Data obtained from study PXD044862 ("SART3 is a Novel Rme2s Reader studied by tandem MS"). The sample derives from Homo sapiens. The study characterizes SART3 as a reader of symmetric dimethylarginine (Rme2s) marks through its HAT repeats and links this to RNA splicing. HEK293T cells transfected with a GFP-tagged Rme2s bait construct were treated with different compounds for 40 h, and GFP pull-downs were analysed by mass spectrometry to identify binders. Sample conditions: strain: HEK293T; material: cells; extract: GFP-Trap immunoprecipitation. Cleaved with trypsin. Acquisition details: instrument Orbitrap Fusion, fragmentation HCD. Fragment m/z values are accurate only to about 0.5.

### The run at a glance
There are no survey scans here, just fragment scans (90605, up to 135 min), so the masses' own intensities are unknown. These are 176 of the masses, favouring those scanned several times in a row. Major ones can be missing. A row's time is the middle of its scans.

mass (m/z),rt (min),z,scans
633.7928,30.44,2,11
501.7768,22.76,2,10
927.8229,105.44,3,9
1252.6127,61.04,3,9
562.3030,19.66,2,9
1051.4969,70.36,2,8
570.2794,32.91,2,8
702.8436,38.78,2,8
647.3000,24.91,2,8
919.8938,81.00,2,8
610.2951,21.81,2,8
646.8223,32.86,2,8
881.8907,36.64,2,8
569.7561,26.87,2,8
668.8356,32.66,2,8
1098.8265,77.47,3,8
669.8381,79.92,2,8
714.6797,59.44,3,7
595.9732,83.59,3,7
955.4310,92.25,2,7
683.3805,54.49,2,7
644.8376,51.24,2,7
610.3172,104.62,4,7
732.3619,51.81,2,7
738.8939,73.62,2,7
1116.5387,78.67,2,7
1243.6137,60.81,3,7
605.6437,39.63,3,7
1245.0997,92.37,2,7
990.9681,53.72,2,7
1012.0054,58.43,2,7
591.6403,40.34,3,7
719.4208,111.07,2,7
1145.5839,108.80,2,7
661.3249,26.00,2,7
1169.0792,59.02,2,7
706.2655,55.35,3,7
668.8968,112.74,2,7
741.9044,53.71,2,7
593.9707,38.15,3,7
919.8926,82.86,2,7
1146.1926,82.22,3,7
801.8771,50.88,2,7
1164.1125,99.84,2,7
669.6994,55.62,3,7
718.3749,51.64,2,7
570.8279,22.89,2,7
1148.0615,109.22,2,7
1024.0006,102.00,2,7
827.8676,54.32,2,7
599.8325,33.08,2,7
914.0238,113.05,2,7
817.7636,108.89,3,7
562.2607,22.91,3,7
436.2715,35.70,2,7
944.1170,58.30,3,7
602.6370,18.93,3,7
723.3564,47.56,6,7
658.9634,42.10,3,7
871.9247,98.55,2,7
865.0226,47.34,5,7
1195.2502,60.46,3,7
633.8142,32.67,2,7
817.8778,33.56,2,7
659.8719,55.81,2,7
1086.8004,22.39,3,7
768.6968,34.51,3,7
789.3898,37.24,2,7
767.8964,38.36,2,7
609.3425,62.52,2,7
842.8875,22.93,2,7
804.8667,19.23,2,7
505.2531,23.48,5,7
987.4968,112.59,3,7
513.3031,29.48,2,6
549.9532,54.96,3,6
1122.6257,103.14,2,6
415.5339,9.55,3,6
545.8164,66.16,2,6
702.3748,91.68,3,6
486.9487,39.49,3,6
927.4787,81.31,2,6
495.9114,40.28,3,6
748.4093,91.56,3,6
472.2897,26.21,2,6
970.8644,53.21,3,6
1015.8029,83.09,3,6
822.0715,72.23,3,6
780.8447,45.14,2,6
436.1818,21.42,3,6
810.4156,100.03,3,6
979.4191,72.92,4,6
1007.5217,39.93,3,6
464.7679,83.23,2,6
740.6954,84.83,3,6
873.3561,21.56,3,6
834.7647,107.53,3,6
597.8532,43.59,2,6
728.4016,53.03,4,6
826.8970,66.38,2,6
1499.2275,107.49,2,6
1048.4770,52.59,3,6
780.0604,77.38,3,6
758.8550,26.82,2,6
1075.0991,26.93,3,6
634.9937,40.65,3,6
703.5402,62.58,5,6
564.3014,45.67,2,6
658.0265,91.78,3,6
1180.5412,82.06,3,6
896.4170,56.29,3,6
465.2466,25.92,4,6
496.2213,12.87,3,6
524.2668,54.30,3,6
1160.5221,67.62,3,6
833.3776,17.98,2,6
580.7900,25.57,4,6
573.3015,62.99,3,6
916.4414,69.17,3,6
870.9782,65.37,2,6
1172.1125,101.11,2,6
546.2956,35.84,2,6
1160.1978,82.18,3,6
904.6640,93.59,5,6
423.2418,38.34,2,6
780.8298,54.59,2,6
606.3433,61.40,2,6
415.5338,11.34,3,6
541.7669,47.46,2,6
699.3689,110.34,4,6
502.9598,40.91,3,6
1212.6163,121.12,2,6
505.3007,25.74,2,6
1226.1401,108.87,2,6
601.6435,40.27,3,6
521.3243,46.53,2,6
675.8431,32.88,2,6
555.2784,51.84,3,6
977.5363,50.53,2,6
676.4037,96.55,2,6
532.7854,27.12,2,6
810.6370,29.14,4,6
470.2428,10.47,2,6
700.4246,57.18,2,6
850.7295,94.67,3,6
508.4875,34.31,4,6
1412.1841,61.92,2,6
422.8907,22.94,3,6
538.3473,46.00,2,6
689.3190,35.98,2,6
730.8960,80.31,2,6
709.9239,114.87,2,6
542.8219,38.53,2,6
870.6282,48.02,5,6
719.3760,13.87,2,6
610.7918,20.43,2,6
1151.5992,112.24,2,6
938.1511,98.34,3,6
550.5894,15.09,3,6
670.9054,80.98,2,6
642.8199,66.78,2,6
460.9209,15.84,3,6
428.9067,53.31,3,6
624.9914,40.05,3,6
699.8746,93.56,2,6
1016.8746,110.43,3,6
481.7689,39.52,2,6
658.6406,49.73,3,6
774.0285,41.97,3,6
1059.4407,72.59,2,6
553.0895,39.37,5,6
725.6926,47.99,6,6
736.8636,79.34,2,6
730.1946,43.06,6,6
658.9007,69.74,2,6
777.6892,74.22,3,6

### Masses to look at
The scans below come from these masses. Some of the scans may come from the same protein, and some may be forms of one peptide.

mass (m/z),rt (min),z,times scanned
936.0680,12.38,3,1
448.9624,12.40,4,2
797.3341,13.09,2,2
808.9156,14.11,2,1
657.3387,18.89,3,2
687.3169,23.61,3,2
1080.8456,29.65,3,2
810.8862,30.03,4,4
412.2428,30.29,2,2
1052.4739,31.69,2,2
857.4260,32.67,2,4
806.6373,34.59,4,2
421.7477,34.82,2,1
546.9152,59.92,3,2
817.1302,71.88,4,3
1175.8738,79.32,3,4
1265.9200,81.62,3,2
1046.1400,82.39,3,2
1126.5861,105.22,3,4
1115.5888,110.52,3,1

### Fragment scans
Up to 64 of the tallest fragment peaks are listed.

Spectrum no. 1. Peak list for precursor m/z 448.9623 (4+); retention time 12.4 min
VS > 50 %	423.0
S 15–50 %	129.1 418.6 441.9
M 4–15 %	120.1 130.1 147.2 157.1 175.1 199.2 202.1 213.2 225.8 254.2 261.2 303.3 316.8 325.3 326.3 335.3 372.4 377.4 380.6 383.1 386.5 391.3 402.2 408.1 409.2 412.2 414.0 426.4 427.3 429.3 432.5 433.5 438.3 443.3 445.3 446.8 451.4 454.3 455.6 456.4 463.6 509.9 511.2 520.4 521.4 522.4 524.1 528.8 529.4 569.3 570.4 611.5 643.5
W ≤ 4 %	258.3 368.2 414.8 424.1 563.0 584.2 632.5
Proposed peptides: {"TMFKDLM(+15.99)NM(+15.99)QSSSLK": "85%", "TM(+15.99)FKDLMNM(+15.99)QSSSLK": "10%"}
These differ only in where the modification sits.
Peak assignments, assuming the first: 120.1 (Imm-F); 129.1 (y1-H2O); 147.2 (y1); 325.3 (y6++); 455.6 (y8++); 520.4 (y9-H2O++)

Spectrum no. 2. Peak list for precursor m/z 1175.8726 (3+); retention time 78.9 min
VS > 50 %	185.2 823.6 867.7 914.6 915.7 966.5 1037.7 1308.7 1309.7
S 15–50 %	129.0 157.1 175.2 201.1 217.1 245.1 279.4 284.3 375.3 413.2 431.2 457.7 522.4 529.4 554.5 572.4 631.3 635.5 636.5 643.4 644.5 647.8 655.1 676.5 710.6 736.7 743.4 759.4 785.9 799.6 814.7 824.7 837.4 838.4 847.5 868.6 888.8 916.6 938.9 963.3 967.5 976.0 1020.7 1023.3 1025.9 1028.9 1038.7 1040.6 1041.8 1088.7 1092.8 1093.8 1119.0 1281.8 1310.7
Proposed peptides: {"TAVRHQPGQAGGGWDELDSGPSSQNSSQNSDLSR": "25%", "RDEGKC(+57.02)PAFPNSC(+57.02)TC(+57.02)TQDSVGPPGPPGPAGGPGAK at M+2": "10%"}
Different peptides fit this precursor.
Peak assignments, assuming the first: 157.1 (y1-H2O); 175.2 (y1); 375.3 (y3); 554.5 (y10++); 655.1 (b19+++); 847.5 (b8); 938.9 (b18++)

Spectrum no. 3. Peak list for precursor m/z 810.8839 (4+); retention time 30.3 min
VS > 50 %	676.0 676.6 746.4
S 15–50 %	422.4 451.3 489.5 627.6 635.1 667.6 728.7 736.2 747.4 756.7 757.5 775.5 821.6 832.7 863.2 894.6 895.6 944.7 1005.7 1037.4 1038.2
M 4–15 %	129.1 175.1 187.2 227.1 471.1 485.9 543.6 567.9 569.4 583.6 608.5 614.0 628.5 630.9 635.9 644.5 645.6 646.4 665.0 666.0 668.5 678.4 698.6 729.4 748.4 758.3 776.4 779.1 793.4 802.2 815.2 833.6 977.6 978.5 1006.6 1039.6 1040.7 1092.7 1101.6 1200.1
Proposed peptides: {"RPQYSNPPVQGEVM(+15.99)EGADNQGAGEQ(+0.98)GRPVR": "40%", "RPQYSNPPVQGEVM(+15.99)EGADN(+0.98)QGAGEQGRPVR": "30%", "RPQYSNPPVQGEVM(+15.99)EGADNQ(+0.98)GAGEQGRPVR": "10%"}
These differ only in where the modification sits.
Peak assignments, assuming the first: 129.1 (a1); 175.1 (y1); 422.4 (b7++); 471.1 (b8++); 485.9 (y9++); 746.4 (b6); 747.4 (b6 isotope); 821.6 (y16++); 832.7 (y24+++); 944.7 (y18++); 977.6 (b18-H2O++); 1037.4 (y20++); 1039.6 (b9); 1040.7 (b9 isotope); 1101.6 (y21++)

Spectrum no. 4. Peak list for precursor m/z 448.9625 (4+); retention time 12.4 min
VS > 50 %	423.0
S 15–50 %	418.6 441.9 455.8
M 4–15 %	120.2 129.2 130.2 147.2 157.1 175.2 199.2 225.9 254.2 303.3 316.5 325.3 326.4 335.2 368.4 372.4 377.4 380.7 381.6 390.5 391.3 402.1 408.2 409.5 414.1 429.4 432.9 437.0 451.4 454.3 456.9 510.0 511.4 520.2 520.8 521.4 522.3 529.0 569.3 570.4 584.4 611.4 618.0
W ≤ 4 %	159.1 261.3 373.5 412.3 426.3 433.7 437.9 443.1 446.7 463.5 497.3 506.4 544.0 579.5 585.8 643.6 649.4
The same precursor as scan 1 and at about the same time. Shared peaks include that scan's y1, y6++ and y8++.
Proposed peptides: {"TMFKDLM(+15.99)NM(+15.99)QSSSLK": "90%", "TM(+15.99)FKDLMNM(+15.99)QSSSLK": "5%"}
These differ only in where the modification sits.
Peak assignments, assuming the first: 120.2 (Imm-F); 129.2 (y1-H2O); 147.2 (y1); 325.3 (y6++); 455.8 (y8++); 521.4 (y5); 522.3 (y5 isotope); 529.0 (y9++); 649.4 (y6)

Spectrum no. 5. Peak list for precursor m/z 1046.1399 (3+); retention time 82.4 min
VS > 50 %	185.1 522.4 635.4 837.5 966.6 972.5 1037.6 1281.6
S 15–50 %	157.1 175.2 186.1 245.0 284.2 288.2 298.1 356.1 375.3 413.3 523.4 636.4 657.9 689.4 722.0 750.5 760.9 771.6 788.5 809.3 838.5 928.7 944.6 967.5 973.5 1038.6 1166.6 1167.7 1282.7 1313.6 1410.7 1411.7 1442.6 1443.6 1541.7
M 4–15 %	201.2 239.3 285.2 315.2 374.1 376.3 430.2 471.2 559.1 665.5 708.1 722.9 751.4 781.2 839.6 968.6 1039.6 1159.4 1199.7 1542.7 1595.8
Proposed peptides: {"ALVLDC(+57.02)HYPEDEVGQEDEAESDIFSIR": "99%"}
Peak assignments: 157.1 (a2 or y1-H2O); 175.2 (y1); 185.1 (b2); 284.2 (b3); 288.2 (y2); 375.3 (y3); 376.3 (y3 isotope); 522.4 (y4); 523.4 (y4 isotope); 635.4 (y5); 636.4 (y5 isotope); 722.0 (b12++); 750.5 (y6); 751.4 (y6 isotope); 760.9 (y13-H2O++); 771.6 (b13++); 809.3 (b7); 837.5 (y7); 838.5 (y7 isotope); 928.7 (b16++); 966.6 (y8); 967.5 (y8 isotope); 972.5 (b8); 973.5 (b8 isotope); 1037.6 (y9); 1038.6 (y9 isotope); 1166.6 (y10); 1167.7 (y10 isotope); 1281.6 (y11); 1282.7 (y11 isotope); 1410.7 (y12); 1411.7 (y12 isotope); 1442.6 (b12); 1541.7 (b13); 1542.7 (b13 isotope); 1595.8 (y14)

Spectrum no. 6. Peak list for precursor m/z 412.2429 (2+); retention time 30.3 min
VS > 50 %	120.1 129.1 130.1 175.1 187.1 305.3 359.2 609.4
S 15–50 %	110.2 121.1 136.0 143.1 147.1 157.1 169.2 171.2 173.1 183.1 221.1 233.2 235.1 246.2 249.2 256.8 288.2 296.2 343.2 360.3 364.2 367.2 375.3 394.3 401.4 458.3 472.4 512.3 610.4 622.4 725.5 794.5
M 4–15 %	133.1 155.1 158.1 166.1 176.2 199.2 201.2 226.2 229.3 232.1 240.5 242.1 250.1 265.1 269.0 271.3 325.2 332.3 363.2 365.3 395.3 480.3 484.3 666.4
Proposed peptides: {"EAVVHLR": "40%", "DLHGILR": "20%"}
Different peptides fit this precursor.
Peak assignments, assuming the first: 110.2 (Imm-H); 157.1 (y1-H2O); 173.1 (a2); 175.1 (y1); 183.1 (b2-H2O); 201.2 (b2); 288.2 (y2)

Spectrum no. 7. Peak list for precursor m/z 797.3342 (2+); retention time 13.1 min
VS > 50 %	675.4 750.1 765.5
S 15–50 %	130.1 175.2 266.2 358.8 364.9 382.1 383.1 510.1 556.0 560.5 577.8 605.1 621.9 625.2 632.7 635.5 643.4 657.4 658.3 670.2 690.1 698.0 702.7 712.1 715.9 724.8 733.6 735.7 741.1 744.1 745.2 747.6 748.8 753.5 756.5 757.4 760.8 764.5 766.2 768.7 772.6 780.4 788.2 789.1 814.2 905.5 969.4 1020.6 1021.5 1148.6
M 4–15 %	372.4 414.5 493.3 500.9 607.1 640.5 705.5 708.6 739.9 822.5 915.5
Proposed peptides: {"DEHQDFM(+15.99)DEQKR": "99%"}
Peak assignments: 175.2 (y1); 382.1 (b3); 383.1 (b3 isotope); 510.1 (b4); 560.5 (y4); 625.2 (b5); 657.4 (y5-H2O); 658.3 (y5-NH3); 675.4 (y5); 739.9 (y11++); 788.2 (precursor-H2O++); 822.5 (y6); 969.4 (y7)

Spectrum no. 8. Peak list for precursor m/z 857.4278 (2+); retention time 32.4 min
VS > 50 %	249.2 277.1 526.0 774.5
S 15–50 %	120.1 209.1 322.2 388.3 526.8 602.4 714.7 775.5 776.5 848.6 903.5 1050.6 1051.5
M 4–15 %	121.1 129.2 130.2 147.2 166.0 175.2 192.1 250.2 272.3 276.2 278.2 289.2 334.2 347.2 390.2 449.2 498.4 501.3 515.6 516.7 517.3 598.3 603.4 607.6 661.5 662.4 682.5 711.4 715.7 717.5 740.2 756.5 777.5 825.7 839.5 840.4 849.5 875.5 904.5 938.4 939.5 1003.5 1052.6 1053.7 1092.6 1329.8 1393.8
Proposed peptides: {"AHLM(+15.99)EIQVN(+0.98)GGTVAEK": "95%"}
Peak assignments: 129.2 (y1-H2O); 147.2 (y1); 192.1 (b2-NH3); 209.1 (b2); 276.2 (y2); 322.2 (b3); 347.2 (y3); 598.3 (b5); 661.5 (y7); 662.4 (y7 isotope); 711.4 (b6); 776.5 (y8); 777.5 (y8 isotope); 839.5 (b7); 848.6 (precursor-H2O++); 875.5 (y9); 938.4 (b8); 1003.5 (y10); 1092.6 (b10-H2O)

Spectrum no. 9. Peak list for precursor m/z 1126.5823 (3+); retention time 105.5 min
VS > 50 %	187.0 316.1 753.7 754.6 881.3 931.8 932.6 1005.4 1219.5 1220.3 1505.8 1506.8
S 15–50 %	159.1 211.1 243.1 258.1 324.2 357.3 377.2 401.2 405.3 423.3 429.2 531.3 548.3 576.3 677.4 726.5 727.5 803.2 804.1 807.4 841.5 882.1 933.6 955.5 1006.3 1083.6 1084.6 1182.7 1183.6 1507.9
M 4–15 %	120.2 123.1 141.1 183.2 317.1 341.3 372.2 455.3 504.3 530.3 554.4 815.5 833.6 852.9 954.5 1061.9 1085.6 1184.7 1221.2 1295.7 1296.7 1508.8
Proposed peptides: no confident match

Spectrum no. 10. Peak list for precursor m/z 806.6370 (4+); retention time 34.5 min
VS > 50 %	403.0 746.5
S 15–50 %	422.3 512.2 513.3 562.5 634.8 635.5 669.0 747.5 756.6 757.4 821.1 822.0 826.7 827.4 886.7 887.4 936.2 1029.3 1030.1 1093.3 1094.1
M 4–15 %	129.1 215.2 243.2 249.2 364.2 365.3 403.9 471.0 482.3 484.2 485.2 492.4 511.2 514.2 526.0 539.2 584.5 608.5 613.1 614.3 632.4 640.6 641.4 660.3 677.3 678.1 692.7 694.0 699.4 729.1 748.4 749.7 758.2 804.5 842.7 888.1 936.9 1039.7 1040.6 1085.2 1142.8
Proposed peptides: {"RPQYSNPPVQGEVMEGADNQGAGEQGRPVR": "99%"}
Peak assignments: 129.1 (a1); 364.2 (b3-H2O); 422.3 (b7++); 471.0 (b8++); 485.2 (y9++); 584.5 (y5 or b10++); 613.1 (b11++); 632.4 (b5); 634.8 (y12++); 677.3 (b12++); 746.5 (b6); 747.5 (b6 isotope); 756.6 (y15++); 821.1 (y16++); 886.7 (y17++); 936.2 (y18++); 1029.3 (y20++); 1039.7 (b9); 1040.6 (b9 isotope); 1093.3 (y21++); 1142.8 (y22++)

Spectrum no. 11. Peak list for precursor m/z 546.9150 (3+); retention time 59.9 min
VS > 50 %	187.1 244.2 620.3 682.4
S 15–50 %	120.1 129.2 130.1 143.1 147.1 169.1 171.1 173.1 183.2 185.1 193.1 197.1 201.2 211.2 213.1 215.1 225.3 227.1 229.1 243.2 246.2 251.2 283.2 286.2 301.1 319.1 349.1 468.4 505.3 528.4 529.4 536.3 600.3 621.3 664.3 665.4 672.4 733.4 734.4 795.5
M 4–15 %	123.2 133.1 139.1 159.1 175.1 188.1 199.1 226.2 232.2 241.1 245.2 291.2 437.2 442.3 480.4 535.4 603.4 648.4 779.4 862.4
Proposed peptides: {"M(+15.99)SGGWELELN(+0.98)GTEAK": "98%"}
Peak assignments: 120.1 (a1); 129.2 (y1-H2O); 147.1 (y1); 159.1 (Imm-W); 201.2 (y2-NH3); 349.1 (b4); 505.3 (y5); 535.4 (b5); 620.3 (y6); 621.3 (y6 isotope); 664.3 (b6); 665.4 (b6 isotope); 733.4 (y7); 734.4 (y7 isotope); 862.4 (y8)

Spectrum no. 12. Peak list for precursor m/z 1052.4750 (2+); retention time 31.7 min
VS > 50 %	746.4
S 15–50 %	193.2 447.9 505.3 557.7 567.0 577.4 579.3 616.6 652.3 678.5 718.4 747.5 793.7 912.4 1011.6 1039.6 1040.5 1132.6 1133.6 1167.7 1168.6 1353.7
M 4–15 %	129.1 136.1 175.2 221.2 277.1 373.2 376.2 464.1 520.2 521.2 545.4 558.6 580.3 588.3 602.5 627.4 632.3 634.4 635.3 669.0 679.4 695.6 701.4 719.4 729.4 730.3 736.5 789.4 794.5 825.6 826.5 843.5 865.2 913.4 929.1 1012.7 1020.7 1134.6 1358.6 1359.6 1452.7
Relative to scan 10, this peptide measures about 1119.58 Da lighter. Recurring here: scan 10's b5, b6 and b9.
Proposed peptides: {"RPQYSNPPVQGEVM(+15.99)EGADN": "99%"}
Peak assignments: 129.1 (a1); 136.1 (Imm-Y); 376.2 (y4); 505.3 (y5); 545.4 (b4); 632.3 (b5); 635.3 (y6-NH3); 652.3 (y6); 718.4 (a6); 729.4 (b6-NH3); 746.4 (b6); 747.5 (b6 isotope); 843.5 (b7); 912.4 (a8); 929.1 (b17++); 1011.6 (a9); 1039.6 (b9); 1040.5 (b9 isotope); 1167.7 (b10); 1168.6 (b10 isotope); 1353.7 (b12); 1358.6 (y13); 1359.6 (y13 isotope); 1452.7 (b13)

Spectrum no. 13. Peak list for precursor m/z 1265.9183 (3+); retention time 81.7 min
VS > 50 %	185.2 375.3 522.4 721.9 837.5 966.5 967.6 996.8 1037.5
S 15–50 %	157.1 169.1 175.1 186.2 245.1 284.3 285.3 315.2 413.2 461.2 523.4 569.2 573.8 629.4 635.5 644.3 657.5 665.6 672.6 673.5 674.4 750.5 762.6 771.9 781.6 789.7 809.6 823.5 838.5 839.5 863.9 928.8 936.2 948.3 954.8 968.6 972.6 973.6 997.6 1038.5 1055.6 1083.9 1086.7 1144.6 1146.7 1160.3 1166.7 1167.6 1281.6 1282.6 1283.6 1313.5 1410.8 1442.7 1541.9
Proposed peptides: {"NDDGKKALVLDC(+57.02)HYPEDEVGQEDEAESDIFSIR at M+2": "70%", "N(+0.98)DDGKKALVLDC(+57.02)HYPEDEVGQEDEAESDIFSIR at M+1": "15%"}
Deamidation and a 13C precursor both add about 1 Da.
Peak assignments, assuming the first: 157.1 (y1-H2O); 175.1 (y1); 375.3 (y3); 522.4 (y4); 523.4 (y4 isotope); 635.5 (y5); 665.6 (b12++); 750.5 (y6); 837.5 (y7); 838.5 (y7 isotope); 863.9 (b15++); 928.8 (b16++); 966.5 (y8); 1037.5 (y9); 1038.5 (y9 isotope); 1166.7 (y10); 1167.6 (y10 isotope); 1281.6 (y11); 1282.6 (y11 isotope); 1313.5 (y22++); 1410.8 (y12)

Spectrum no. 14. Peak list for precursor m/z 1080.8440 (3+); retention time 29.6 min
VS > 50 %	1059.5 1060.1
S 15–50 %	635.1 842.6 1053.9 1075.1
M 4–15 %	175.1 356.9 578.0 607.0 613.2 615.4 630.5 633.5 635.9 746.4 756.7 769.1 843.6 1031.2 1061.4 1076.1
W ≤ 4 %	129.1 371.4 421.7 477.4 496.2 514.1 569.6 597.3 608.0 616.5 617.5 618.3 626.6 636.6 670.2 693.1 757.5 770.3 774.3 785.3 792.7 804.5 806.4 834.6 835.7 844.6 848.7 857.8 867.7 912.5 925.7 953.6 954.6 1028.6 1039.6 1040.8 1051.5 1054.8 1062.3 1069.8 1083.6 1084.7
Proposed peptides: {"RPQYSNPPVQGEVM(+15.99)EGADN(+0.98)QGAGEQGRPVR": "50%", "RPQYSNPPVQGEVM(+15.99)EGADNQGAGEQ(+0.98)GRPVR": "15%", "RPQYSNPPVQGEVM(+15.99)EGADNQGAGEQGRPVR at M+1": "15%"}
Peak assignments, assuming the first: 129.1 (a1); 175.1 (y1); 371.4 (y3); 578.0 (y11++); 615.4 (b5-NH3); 635.1 (y12++); 746.4 (b6); 1039.6 (b9); 1075.1 (precursor-H2O+++)

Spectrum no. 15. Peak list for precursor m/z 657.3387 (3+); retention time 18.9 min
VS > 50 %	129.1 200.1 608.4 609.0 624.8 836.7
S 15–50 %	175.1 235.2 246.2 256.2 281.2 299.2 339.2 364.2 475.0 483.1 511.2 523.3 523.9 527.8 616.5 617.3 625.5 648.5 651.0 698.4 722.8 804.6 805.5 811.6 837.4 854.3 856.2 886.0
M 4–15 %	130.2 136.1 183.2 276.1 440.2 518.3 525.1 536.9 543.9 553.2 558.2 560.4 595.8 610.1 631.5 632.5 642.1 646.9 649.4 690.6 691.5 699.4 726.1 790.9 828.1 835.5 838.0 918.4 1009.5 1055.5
Proposed peptides: {"AKVPLQTLHM(+15.99)TSENQEK": "99%"}
Peak assignments: 129.1 (y1-H2O); 183.2 (b2-NH3); 200.1 (b2); 276.1 (y2); 281.2 (b3-H2O); 299.2 (b3); 518.3 (y4); 523.3 (b14+++); 558.2 (y14+++); 560.4 (y9++); 609.0 (b16+++); 617.3 (y10++); 835.5 (y7); 836.7 (y14++); 886.0 (y15++)

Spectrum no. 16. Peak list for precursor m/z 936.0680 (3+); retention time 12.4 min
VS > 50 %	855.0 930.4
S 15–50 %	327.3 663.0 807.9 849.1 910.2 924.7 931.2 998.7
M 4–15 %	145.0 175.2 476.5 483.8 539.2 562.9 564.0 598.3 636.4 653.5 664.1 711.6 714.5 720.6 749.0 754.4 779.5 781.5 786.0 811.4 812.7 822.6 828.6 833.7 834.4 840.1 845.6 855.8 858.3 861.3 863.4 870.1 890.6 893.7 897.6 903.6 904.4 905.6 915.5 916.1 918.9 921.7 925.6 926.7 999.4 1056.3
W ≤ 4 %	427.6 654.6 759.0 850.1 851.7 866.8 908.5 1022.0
Proposed peptides: {"EDGNEEDKENQGDETQGQQPPQRR with a sodium ion in place of a proton (+21.982 Da); the site is not settled": "90%"}
Peak assignments: 175.2 (y1); 327.3 (y5++); 483.8 (y8++); 598.3 (y10++); 636.4 (y5-NH3); 653.5 (y5); 654.6 (y5 isotope); 663.0 (y11++); 720.6 (y12++); 749.0 (y13++); 781.5 (y6); 811.4 (b7); 855.0 (y22+++); 870.1 (y15++); 930.4 (precursor-H2O+++); 998.7 (y17++); 1056.3 (y18++)

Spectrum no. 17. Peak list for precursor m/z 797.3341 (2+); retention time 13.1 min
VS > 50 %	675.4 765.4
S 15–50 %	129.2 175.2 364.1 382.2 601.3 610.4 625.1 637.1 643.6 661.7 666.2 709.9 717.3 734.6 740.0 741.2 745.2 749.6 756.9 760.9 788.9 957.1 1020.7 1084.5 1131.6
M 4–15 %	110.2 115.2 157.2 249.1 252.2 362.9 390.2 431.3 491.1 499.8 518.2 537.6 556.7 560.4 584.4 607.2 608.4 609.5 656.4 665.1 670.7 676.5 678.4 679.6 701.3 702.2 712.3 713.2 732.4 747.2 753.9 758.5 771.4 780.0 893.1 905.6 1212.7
The same precursor as scan 7 and at about the same time. The peaks in common include that scan's b3, y1, y4, y5 and y11++.
Proposed peptides: {"DEHQDFM(+15.99)DEQKR": "99%"}
Peak assignments: 110.2 (Imm-H); 157.2 (y1-H2O); 175.2 (y1); 364.1 (b3-H2O); 382.2 (b3); 431.3 (y3); 560.4 (y4); 607.2 (b5-H2O); 675.4 (y5); 676.5 (y5 isotope); 740.0 (y11++); 1084.5 (y8); 1212.7 (y9)

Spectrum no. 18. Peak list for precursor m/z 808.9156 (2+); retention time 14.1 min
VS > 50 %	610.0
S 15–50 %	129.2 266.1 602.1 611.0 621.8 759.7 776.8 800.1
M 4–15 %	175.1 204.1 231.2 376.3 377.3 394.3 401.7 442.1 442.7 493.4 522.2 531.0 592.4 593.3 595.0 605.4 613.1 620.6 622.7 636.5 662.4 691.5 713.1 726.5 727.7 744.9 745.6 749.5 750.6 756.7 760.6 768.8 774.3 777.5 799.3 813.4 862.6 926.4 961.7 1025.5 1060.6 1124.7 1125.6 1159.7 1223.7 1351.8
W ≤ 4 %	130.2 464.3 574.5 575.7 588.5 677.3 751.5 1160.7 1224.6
Proposed peptides: {"KHQVVVISGM(+15.99)TGC(+57.02)GK": "99%"}
Peak assignments: 129.2 (y1-H2O); 204.1 (y2); 266.1 (b2); 376.3 (b3-H2O); 394.3 (b3); 493.4 (b4); 522.2 (y5); 574.5 (b5-H2O); 592.4 (b5); 691.5 (b6); 726.5 (y7); 744.9 (y14++); 800.1 (precursor-H2O++); 813.4 (y8); 926.4 (y9); 1025.5 (y10); 1124.7 (y11); 1125.6 (y11 isotope); 1223.7 (y12); 1224.6 (y12 isotope); 1351.8 (y13)

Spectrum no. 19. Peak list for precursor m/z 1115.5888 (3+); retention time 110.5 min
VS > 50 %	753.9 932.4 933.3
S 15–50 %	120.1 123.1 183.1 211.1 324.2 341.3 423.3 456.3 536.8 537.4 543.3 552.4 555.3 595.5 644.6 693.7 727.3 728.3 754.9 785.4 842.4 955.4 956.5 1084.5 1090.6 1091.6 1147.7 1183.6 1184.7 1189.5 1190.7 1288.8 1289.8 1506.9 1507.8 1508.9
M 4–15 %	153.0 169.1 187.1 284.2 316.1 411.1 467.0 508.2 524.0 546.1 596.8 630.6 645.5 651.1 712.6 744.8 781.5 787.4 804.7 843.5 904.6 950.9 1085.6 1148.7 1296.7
Proposed peptides: unassigned

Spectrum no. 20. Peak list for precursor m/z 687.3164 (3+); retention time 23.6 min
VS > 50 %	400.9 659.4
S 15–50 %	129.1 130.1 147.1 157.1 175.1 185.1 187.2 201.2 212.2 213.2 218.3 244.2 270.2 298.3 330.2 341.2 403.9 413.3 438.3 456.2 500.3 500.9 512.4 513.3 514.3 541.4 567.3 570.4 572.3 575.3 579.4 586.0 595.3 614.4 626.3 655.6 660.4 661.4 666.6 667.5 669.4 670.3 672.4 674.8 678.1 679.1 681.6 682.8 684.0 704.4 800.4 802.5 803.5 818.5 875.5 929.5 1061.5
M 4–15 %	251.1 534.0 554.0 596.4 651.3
Proposed peptides: {"LRLEM(+15.99)PNEDQNENNEAK": "99%"}
Peak assignments: 129.1 (y1-H2O); 147.1 (y1); 201.2 (y2-NH3); 218.3 (y2); 270.2 (b2); 330.2 (y3-NH3 or b5++); 500.3 (b8++); 512.4 (b4); 575.3 (y5); 659.4 (b5); 660.4 (b5 isotope); 679.1 (b11++); 681.6 (precursor-H2O+++); 704.4 (y6); 800.4 (b13++ or y7-H2O); 818.5 (y7); 929.5 (y8-NH3); 1061.5 (y9)

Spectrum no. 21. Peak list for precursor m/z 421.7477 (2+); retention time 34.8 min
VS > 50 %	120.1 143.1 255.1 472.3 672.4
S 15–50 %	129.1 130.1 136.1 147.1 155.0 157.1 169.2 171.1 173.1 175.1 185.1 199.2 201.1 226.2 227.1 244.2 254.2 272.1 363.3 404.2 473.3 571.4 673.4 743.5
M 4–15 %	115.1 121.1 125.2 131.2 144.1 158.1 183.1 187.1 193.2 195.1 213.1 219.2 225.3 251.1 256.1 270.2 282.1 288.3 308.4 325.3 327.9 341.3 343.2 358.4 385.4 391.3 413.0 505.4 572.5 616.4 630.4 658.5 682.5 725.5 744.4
Proposed peptides: {"ALSLWPR": "90%"}
Peak assignments: 157.1 (y1-H2O or a2); 175.1 (y1); 185.1 (b2); 244.2 (a3); 254.2 (b3-H2O or y2-H2O); 272.1 (y2 or b3); 413.0 (precursor-H2O++); 571.4 (y4); 572.5 (y4 isotope); 658.5 (y5)

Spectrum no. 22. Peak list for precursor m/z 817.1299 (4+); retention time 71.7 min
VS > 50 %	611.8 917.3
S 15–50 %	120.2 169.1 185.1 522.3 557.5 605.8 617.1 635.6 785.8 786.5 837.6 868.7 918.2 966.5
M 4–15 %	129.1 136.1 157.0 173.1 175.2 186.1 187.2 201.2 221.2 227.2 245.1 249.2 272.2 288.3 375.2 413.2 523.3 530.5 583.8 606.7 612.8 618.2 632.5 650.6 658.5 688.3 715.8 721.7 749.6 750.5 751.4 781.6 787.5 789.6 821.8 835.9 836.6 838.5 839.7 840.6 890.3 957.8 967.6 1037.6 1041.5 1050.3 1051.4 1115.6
Proposed peptides: {"KALVLDC(+57.02)HYPEDEVGQEDEAESDIFSIR at M+1": "80%"}
Peak assignments: 120.2 (Imm-F); 136.1 (Imm-Y); 175.2 (y1); 288.3 (y2); 375.2 (y3); 522.3 (y4); 635.6 (y5); 721.7 (b12++); 750.5 (y6); 837.6 (y7); 838.5 (y7 isotope); 966.5 (y8); 967.6 (y8 isotope); 1037.6 (y9); 1050.3 (b18++)

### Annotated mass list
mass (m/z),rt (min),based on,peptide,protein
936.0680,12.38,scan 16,"EDGNEEDKENQGDETQGQQPPQRR plus a sodium ion in place of a proton (+21.982 Da), site not determined",YBX1
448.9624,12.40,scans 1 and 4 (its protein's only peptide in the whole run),TMFKDLM(+15.99)NM(+15.99)QSSSLK (site uncertain),DOP1B (rests on one peptide)
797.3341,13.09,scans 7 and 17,DEHQDFM(+15.99)DEQKR,MRPS33
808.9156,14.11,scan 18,KHQVVVISGM(+15.99)TGC(+57.02)GK,DHX57
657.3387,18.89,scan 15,AKVPLQTLHM(+15.99)TSENQEK,DHX57
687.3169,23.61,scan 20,LRLEM(+15.99)PNEDQNENNEAK,RPUSD4
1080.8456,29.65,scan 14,RPQYSNPPVQGEVM(+15.99)EGADN(+0.98)QGAGEQGRPVR (only a guess),"YBX1, if the peptide is right"
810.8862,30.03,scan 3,RPQYSNPPVQGEVM(+15.99)EGADNQGAGEQ(+0.98)GRPVR (site uncertain),YBX1
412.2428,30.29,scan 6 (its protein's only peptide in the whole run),EAVVHLR (only a guess),"MIS18BP1, if the peptide is right (rests on one peptide)"
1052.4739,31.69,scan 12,RPQYSNPPVQGEVM(+15.99)EGADN,YBX1
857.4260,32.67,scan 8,AHLM(+15.99)EIQVN(+0.98)GGTVAEK,RPL3
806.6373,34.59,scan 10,RPQYSNPPVQGEVMEGADNQGAGEQGRPVR,YBX1
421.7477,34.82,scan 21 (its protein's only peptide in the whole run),ALSLWPR,TRIP10 (rests on one peptide)
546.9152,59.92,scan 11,M(+15.99)SGGWELELN(+0.98)GTEAK,C1QBP
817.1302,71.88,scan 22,KALVLDC(+57.02)HYPEDEVGQEDEAESDIFSIR at M+1 (uncertain),"C1QBP, if the peptide is right"
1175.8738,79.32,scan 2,TAVRHQPGQAGGGWDELDSGPSSQNSSQNSDLSR (only a guess),-
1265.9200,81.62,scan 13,NDDGKKALVLDC(+57.02)HYPEDEVGQEDEAESDIFSIR at M+2 (uncertain),C1QBP
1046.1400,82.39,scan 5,ALVLDC(+57.02)HYPEDEVGQEDEAESDIFSIR,C1QBP
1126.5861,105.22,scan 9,unknown,-
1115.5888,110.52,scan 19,unknown,-

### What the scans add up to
- Scans 3, 10, 12 and 16: 3 peptides of Y-box-binding protein 1 (YBX1, P67809). These scans cover residues 205-234 and 257-280 of its 324 residues. Scan 14 may belong here too.
- Scans 5, 11 and 13: 3 peptides of Complement component 1 Q subcomponent-binding protein, mitochondrial (C1QBP, Q07021). These scans cover residues 105-119 and 175-207 of its 282 residues. Scan 22 may belong here too.
- Scans 15 and 18: 2 peptides of Putative ATP-dependent RNA helicase DHX57 (DHX57, Q6P158). These scans cover residues 94-110 and 559-573 of its 1386 residues.